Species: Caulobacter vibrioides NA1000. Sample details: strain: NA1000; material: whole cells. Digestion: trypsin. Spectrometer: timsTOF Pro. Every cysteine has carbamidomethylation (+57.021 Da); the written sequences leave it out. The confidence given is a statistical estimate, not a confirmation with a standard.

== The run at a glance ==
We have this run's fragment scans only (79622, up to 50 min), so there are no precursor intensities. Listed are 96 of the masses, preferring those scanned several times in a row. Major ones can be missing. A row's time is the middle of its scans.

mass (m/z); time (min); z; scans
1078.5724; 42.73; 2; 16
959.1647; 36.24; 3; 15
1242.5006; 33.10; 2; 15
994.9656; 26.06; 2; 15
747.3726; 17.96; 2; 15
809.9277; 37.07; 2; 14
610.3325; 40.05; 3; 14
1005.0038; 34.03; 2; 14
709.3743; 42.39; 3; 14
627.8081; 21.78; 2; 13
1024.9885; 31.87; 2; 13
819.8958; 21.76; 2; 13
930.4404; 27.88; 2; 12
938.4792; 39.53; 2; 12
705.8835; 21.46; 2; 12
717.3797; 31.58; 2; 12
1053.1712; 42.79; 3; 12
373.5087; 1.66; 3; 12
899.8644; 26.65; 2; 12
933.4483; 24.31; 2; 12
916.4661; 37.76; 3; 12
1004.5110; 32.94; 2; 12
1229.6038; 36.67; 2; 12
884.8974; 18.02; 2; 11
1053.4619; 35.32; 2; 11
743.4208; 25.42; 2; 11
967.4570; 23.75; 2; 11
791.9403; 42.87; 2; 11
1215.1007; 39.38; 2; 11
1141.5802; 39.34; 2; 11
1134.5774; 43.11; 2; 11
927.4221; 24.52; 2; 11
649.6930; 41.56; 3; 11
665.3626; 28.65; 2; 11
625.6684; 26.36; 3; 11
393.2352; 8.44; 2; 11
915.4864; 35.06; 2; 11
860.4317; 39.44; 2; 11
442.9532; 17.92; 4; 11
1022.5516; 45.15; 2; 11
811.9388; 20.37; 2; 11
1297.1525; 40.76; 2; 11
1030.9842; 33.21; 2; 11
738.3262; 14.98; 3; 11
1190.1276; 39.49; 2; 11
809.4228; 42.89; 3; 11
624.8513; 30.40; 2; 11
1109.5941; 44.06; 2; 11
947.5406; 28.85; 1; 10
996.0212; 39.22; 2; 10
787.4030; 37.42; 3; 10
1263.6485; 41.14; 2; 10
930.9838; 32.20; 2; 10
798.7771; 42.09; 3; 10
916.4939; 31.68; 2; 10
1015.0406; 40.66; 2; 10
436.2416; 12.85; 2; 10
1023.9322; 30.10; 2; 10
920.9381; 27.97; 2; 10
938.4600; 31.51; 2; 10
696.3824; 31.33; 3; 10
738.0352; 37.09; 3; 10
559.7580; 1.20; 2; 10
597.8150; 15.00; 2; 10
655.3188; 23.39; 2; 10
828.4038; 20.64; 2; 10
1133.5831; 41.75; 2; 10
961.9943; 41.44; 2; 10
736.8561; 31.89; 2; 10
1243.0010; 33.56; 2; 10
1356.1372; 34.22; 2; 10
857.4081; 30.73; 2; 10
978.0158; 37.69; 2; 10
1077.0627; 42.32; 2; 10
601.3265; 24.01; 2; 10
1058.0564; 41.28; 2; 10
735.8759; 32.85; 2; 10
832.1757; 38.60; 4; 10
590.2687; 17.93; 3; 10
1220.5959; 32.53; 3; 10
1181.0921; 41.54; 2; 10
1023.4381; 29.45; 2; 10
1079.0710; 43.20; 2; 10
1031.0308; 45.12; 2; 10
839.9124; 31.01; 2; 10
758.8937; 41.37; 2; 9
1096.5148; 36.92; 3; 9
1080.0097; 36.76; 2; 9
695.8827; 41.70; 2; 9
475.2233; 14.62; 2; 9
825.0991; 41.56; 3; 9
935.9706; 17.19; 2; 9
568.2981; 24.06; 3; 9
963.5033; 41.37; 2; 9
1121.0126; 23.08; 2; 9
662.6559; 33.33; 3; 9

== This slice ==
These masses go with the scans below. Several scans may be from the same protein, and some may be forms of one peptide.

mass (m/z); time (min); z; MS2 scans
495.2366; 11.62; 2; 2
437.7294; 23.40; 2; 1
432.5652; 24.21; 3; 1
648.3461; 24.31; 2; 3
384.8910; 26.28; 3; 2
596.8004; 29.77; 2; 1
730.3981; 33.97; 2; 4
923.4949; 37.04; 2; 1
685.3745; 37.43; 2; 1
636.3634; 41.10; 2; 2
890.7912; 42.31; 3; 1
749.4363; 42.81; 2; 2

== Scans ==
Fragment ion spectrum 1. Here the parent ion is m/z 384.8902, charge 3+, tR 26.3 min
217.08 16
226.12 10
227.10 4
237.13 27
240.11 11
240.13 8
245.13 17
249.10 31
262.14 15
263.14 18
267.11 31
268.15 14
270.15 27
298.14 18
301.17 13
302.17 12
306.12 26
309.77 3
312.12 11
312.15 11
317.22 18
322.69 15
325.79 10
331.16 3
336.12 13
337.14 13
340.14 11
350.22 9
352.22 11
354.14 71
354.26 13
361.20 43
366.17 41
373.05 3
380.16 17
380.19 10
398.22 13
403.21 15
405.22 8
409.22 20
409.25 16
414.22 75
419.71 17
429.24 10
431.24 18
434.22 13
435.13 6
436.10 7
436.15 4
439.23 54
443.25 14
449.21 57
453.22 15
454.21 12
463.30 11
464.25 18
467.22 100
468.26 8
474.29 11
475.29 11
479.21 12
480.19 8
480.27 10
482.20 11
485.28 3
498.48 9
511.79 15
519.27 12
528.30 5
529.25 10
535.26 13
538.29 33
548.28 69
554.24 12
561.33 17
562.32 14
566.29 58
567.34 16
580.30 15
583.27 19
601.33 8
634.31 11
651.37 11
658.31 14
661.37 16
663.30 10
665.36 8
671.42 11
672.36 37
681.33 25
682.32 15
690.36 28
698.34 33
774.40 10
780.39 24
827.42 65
What each peak is:
262.14  y2
361.20  y3
414.22  y7^2
463.30  b4
474.29  y4
561.33  y5
661.37  b6-H2O
672.36  y6-H2O
690.36  y6
827.42  y7
Peptide call: LIVHESLVDK
Probability correct: 99%
Alternatives: -
Protein: aldehyde dehydrogenase (NAD(+)) (CCNA_01274, A0A0H3C7Q9)

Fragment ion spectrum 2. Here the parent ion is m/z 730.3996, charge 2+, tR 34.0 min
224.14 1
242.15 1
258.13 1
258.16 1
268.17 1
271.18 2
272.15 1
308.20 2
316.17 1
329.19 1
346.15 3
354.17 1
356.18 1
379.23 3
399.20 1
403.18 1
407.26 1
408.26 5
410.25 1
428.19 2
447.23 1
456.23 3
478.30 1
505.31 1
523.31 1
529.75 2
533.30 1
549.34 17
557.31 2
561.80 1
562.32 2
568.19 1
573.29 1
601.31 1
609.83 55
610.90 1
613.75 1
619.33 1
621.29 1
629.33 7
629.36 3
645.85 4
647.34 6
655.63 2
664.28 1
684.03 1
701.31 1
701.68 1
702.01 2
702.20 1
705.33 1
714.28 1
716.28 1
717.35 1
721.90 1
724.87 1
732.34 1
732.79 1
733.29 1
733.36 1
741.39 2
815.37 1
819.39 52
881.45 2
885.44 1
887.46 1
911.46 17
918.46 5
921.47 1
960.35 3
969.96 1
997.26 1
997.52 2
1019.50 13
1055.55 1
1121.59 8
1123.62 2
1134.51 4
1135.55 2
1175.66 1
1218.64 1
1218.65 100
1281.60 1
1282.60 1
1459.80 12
What each peak is:
224.14  b3-H2O
242.15  b3
308.20  int. PPL
447.23  y9-H2O^2
456.23  y9^2
549.34  b6
557.31  y5
601.31  y12-NH3^2
609.83  y12^2
911.46  y9
1121.59  y11
1218.65  y12
1459.80  p
Peptide call: LGAPPLPADAGEPVR
Probability correct: 90%
Alternatives: -
Protein: aldehyde dehydrogenase (NAD(+)) (CCNA_01274, A0A0H3C7Q9)

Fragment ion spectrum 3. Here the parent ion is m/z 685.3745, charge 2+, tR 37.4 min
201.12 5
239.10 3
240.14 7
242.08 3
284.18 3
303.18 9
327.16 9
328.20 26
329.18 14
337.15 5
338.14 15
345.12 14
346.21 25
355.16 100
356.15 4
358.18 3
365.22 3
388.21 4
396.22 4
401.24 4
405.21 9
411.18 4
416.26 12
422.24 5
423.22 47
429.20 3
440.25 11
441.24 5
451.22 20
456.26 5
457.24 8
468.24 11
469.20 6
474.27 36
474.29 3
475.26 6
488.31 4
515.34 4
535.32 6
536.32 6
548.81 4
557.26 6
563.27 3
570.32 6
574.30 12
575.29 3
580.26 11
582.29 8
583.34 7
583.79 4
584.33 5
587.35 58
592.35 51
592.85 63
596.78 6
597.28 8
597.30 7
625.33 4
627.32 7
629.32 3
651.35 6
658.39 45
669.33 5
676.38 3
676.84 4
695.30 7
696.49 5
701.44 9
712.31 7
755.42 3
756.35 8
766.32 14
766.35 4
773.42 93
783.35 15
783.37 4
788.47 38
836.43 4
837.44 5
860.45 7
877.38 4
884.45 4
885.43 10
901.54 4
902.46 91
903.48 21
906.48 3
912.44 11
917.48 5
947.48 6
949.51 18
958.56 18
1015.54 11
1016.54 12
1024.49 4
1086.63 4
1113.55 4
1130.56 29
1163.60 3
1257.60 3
What each peak is:
303.18  y3
416.26  y4
469.20  b5
515.34  y5
582.29  b6
583.34  y12-H2O^2
592.35  y12^2
592.85  y12^2 isotope
669.33  b7
676.38  p-H2O^2
701.44  y7
756.35  b8
788.47  y8
901.54  y9
958.56  y10
1086.63  y11
Peptide call: DAPQGLSSVVLGAR
Probability correct: 90%
Alternatives: -
Protein: aldehyde dehydrogenase (NAD(+)) (CCNA_01274, A0A0H3C7Q9)

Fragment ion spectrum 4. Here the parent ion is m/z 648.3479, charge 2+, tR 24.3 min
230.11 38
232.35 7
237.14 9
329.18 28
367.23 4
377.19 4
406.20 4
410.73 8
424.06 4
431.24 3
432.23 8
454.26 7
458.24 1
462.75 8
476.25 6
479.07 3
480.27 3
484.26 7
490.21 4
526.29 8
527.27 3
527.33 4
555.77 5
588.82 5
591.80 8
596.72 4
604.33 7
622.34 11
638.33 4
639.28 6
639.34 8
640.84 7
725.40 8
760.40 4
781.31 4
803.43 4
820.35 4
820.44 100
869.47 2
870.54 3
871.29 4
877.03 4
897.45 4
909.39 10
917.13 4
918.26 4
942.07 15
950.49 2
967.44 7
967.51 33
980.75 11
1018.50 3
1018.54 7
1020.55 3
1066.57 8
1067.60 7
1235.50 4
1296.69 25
What each peak is:
230.11  b2
329.18  b3
454.26  y4
458.24  b4-H2O
476.25  b4
484.26  y9^2
588.82  y11-H2O^2
622.34  y6
639.34  p-H2O^2
820.44  y8
950.49  y9-NH3
967.51  y9
1066.57  y10
Peptide call: TQVFPTPAAHAR
Probability correct: 90%
Alternatives: -
Protein: aldehyde dehydrogenase (NAD(+)) (CCNA_01274, A0A0H3C7Q9)

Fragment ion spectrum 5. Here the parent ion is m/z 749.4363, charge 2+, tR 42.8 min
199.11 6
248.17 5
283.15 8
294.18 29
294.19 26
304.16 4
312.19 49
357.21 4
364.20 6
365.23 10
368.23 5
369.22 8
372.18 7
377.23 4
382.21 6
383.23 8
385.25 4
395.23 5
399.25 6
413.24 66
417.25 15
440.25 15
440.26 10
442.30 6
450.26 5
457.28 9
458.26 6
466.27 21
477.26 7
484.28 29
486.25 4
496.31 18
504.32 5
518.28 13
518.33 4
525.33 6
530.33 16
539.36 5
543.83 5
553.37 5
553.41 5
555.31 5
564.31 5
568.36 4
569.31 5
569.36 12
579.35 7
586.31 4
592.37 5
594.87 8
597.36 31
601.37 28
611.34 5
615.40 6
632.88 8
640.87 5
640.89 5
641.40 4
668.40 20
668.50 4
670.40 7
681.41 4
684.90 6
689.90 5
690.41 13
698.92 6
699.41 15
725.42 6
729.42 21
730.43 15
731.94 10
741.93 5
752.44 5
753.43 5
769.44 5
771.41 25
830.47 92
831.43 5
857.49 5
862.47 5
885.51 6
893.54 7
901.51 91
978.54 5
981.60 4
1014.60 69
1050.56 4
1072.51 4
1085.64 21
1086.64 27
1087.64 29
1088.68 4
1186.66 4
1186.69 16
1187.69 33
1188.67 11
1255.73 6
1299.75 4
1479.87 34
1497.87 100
What each peak is:
199.11  b2
294.18  b3-H2O
304.16  y2
312.19  b3
357.21  int. TALA
383.23  int. PLTA
385.25  a4
395.23  b4-H2O
413.24  b4
417.25  y3
466.27  b5-H2O
484.28  b5
496.31  int. PLTAL
530.33  y4
579.35  b6-H2O
597.36  b6
601.37  y5
668.40  b7
689.90  y13-H2O^2
698.92  y13^2
729.42  y6
769.44  b8
830.47  y7
901.51  y8
1014.60  y9
1085.64  y10
1086.64  y10 isotope
1087.64  y10 2nd isotope
1186.69  y11
1299.75  y12
1497.87  p
Peptide call: TPLTALATQAILER
Probability correct: 99%
Alternatives: -
Protein: aldehyde dehydrogenase (NAD(+)) (CCNA_01274, A0A0H3C7Q9)

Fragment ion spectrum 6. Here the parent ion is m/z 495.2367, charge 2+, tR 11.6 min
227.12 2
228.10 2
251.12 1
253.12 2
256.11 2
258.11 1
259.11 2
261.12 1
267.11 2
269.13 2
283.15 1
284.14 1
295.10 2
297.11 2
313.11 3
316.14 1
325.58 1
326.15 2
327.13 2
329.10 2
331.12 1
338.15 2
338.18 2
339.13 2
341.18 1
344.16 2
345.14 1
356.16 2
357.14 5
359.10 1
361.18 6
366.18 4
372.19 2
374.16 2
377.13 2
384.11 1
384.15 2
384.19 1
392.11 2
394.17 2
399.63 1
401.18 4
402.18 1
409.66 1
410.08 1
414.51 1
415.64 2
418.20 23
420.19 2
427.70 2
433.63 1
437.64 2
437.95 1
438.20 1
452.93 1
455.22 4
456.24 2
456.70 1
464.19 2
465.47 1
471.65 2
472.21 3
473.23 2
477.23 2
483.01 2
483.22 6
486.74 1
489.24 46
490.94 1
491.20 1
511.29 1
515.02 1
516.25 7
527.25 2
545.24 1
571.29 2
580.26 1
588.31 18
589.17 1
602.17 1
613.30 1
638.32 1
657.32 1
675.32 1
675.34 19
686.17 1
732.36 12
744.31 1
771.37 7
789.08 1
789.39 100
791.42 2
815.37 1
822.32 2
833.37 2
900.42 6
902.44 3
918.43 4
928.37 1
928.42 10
What each peak is:
258.11  b3
344.16  y3-NH3
361.18  y3
384.15  b5-H2O
401.18  y4-NH3
418.20  y4
472.21  y5-NH3
483.22  b6-H2O
489.24  y5
588.31  y6
675.34  y7
732.36  y8
771.37  y9-H2O
789.39  y9
900.42  y10-H2O
918.43  y10
Peptide call: AEGGSVAGGER
Probability correct: 99%
Alternatives: -
Protein: aldehyde dehydrogenase (NAD(+)) (CCNA_01274, A0A0H3C7Q9)

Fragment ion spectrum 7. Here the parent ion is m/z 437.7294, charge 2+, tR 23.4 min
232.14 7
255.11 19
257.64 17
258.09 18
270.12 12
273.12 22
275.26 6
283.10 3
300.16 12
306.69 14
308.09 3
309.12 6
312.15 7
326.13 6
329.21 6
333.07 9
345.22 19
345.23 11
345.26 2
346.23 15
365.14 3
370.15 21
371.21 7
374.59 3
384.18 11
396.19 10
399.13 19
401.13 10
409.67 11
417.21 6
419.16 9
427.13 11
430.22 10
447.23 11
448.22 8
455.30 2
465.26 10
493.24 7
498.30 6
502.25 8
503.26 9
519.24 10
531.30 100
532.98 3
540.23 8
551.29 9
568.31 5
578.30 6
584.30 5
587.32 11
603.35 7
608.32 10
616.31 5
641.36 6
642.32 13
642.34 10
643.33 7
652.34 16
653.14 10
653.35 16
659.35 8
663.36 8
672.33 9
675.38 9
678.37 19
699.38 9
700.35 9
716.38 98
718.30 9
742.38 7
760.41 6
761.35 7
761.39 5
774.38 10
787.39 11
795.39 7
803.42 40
What each peak is:
232.14  y2
255.11  int. SGQ-H2O
273.12  int. SGQ
345.22  y3
531.30  y4
642.34  y5-NH3
643.33  b6
659.35  y5
700.35  b7
716.38  y6
803.42  y7
Peptide call: ASGQWLGR
Probability correct: 99%
Alternatives: -
Protein: Ribosomal-protein-alanine acetyltransferase (CCNA_00329, A0A0H3C6J1)

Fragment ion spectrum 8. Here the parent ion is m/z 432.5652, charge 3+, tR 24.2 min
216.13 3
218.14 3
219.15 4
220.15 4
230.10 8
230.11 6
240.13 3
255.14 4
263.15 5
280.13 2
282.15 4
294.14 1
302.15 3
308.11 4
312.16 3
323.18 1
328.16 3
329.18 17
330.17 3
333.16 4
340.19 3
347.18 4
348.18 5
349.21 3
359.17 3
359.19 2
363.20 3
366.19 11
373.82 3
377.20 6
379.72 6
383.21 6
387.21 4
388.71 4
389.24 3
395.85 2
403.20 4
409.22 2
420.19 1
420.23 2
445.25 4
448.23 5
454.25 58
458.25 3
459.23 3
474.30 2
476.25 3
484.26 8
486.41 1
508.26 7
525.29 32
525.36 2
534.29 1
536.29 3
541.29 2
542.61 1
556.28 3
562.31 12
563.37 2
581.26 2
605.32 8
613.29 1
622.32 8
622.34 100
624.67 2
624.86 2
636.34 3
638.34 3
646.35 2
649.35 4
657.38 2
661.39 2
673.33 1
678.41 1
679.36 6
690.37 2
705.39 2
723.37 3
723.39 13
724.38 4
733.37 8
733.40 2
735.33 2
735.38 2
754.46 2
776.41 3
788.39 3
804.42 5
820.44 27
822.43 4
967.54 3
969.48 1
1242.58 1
The same neutral mass as scan 4, in a different charge state and at about the same time. Recurring here: scan 4's b2, b3, b4, y4, y6, y8 and y9^2.
What each peak is:
230.11  b2
240.13  int. PAA
263.15  y5^2
312.16  b3-NH3
329.18  b3
366.19  y3-NH3
383.21  y3
445.25  int. VFPT
454.25  y4
458.25  b4-H2O
459.23  b4-NH3
476.25  b4
484.26  y9^2
508.26  y5-NH3
525.29  y5
556.28  b5-NH3
605.32  y6-NH3
622.34  y6
723.39  y7
820.44  y8
Peptide call: TQVFPTPAAHAR
Probability correct: 99%
Alternatives: -
Protein: aldehyde dehydrogenase (NAD(+)) (CCNA_01274, A0A0H3C7Q9)

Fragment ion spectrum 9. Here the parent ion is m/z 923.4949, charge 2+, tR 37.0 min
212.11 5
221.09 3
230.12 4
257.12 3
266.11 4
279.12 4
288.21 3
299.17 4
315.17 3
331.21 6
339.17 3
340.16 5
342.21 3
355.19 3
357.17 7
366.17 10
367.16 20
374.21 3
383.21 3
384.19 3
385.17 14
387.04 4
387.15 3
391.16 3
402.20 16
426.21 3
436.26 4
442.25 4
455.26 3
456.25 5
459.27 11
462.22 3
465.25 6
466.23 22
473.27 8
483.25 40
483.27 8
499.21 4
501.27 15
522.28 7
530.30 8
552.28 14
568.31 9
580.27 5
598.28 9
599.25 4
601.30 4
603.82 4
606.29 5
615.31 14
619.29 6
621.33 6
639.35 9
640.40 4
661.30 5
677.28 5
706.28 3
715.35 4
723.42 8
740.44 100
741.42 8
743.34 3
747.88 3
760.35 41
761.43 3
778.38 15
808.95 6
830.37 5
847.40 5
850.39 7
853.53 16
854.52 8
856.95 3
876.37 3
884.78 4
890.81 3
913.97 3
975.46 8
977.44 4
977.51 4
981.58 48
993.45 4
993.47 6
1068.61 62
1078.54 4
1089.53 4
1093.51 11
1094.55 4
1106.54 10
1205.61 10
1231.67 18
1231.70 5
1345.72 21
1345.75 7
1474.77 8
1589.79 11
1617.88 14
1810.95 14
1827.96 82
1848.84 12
What each peak is:
212.11  b2-H2O
257.12  int. AQG
315.17  int. TVN
331.21  y3
374.21  a4
384.19  b4-H2O
385.17  b4-NH3
402.20  b4
442.25  y4-NH3
459.27  y4
473.27  a5
483.25  b5-H2O
501.27  b5
530.30  y5
598.28  b6-NH3
615.31  b6
723.42  y7-NH3
740.44  y7
760.35  b7-H2O
778.38  b7
808.95  y16^2
847.40  b8-H2O
853.53  y8
975.46  b10-H2O
981.58  y10
993.47  b10
1068.61  y11
1089.53  b11-NH3
1106.54  b11
1231.67  y12
1345.72  y13
Peptide call: QTATVNYSGALPLAQGVR
Probability correct: 99%
Alternatives: -
Protein: aldehyde dehydrogenase (NAD(+)) (CCNA_01274, A0A0H3C7Q9)

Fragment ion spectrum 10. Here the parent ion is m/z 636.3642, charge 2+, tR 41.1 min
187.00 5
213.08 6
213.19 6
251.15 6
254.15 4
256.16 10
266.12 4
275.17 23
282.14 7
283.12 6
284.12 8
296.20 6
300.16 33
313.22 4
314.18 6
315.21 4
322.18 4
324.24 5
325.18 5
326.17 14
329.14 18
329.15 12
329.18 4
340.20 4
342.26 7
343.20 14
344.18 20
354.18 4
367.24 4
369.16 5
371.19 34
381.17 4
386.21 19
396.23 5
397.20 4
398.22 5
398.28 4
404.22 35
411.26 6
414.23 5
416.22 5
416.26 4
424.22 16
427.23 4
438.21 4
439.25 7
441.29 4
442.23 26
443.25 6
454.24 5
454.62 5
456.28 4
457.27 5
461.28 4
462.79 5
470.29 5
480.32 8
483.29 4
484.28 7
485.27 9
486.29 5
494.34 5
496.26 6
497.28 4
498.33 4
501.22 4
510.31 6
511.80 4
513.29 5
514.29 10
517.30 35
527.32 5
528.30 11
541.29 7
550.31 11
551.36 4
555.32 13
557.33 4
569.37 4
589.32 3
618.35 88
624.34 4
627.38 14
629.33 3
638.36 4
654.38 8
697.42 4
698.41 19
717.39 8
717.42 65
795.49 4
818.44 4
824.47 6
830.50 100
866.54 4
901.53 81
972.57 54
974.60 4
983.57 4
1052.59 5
What each peak is:
256.16  int. LAA
275.17  y3
282.14  b3-H2O
300.16  b3
343.20  a4
371.19  b4
386.21  y4-H2O
404.22  y4
414.23  a5
424.22  b5-H2O
442.23  b5
443.25  int. VTLE
517.30  y5
527.32  a6
555.32  b6
618.35  y6
654.38  b7
717.42  y7
830.50  y8
901.53  y9
972.57  y10
Peptide call: ADLAALVTLEAGK
Probability correct: 99%
Alternatives: -
Protein: aldehyde dehydrogenase (NAD(+)) (CCNA_01274, A0A0H3C7Q9)

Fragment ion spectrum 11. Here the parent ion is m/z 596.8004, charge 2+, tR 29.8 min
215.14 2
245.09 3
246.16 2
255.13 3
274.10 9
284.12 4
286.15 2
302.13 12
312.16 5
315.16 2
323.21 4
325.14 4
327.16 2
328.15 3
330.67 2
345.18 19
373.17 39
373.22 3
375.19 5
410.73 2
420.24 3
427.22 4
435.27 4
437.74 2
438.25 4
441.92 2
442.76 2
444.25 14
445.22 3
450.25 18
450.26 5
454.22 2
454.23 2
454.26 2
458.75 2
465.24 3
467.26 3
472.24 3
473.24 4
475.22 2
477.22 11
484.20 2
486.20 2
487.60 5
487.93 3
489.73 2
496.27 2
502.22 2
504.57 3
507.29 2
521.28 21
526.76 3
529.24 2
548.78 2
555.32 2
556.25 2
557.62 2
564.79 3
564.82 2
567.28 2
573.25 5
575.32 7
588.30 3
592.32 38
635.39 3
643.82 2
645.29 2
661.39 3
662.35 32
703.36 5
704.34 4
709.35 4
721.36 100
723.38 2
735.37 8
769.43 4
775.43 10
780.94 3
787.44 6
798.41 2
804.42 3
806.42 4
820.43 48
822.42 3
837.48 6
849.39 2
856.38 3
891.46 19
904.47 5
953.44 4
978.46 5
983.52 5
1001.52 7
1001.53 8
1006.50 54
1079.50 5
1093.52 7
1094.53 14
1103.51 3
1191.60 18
What each peak is:
274.10  int. SDA
284.12  b3-H2O
286.15  y2-NH3
302.13  b3
345.18  a4
373.17  b4
444.25  a5
450.25  y3
454.23  b5-H2O
472.24  b5
521.28  y4
592.32  y5
703.36  y6-H2O
704.34  y6-NH3
721.36  y6
820.43  y7
891.46  y8
1006.50  y9
1093.52  y10
Peptide call: VSDAVEAAFQR
Probability correct: 99%
Alternatives: -
Protein: aldehyde dehydrogenase (NAD(+)) (CCNA_01274, A0A0H3C7Q9)

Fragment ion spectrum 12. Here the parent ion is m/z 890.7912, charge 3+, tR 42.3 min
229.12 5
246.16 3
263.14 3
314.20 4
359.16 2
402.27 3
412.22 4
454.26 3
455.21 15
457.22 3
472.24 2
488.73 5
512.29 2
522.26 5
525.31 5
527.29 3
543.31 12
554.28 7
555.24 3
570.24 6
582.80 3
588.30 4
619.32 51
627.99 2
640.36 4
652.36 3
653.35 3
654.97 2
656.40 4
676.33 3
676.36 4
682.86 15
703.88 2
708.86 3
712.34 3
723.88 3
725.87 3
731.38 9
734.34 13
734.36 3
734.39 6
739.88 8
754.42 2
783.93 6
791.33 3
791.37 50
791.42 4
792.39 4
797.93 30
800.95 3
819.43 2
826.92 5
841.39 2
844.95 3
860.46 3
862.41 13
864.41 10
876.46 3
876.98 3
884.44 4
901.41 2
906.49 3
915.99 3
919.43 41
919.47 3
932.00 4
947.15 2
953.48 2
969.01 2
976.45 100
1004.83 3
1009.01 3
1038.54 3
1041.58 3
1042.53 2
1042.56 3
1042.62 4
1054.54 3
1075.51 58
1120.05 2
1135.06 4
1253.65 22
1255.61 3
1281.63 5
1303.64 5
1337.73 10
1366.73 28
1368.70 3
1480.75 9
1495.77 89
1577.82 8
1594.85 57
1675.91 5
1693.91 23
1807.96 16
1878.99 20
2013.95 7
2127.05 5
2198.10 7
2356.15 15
What each peak is: none
Peptide call: not identified
Several fragments fit a peptide of similar m/z: SLISAALNRDPDIEVVGGAGDPFEAR (3+), giving y2 246.16, y4 522.26, b6 543.31, y5 619.32, b7 656.40, y7 791.37, y9 919.43, y10 976.45, y11 1075.51, b12 1253.65, b13 1366.73, b14 1495.77, b15 1594.85, b16 1693.91, b18 1807.96, b19 1878.99, y19 2013.95, y20 2127.05, y23 2356.15

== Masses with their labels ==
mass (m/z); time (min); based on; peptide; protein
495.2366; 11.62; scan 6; AEGGSVAGGER; aldehyde dehydrogenase (NAD(+)) (A0A0H3C7Q9)
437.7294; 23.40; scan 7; ASGQWLGR; Ribosomal-protein-alanine acetyltransferase (A0A0H3C6J1)
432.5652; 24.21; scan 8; TQVFPTPAAHAR; aldehyde dehydrogenase (NAD(+)) (A0A0H3C7Q9)
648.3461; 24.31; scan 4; TQVFPTPAAHAR; aldehyde dehydrogenase (NAD(+)) (A0A0H3C7Q9)
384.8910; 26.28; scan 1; LIVHESLVDK; aldehyde dehydrogenase (NAD(+)) (A0A0H3C7Q9)
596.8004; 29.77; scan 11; VSDAVEAAFQR; aldehyde dehydrogenase (NAD(+)) (A0A0H3C7Q9)
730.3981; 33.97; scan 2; LGAPPLPADAGEPVR; aldehyde dehydrogenase (NAD(+)) (A0A0H3C7Q9)
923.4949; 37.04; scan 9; QTATVNYSGALPLAQGVR; aldehyde dehydrogenase (NAD(+)) (A0A0H3C7Q9)
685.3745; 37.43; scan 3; DAPQGLSSVVLGAR; aldehyde dehydrogenase (NAD(+)) (A0A0H3C7Q9)
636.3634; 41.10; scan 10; ADLAALVTLEAGK; aldehyde dehydrogenase (NAD(+)) (A0A0H3C7Q9)
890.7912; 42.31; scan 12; unassigned; -
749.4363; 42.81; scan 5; TPLTALATQAILER; aldehyde dehydrogenase (NAD(+)) (A0A0H3C7Q9)

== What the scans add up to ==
- Scans 1, 2, 3, 4, 5, 6, 8, 9, 10 and 11: 9 peptides of aldehyde dehydrogenase (NAD(+)) (CCNA_01274, A0A0H3C7Q9). These scans cover residues 2-13, 19-33, 90-102, 187-200, 207-220, 301-321, 355-365 and 487-504 of its 507 residues.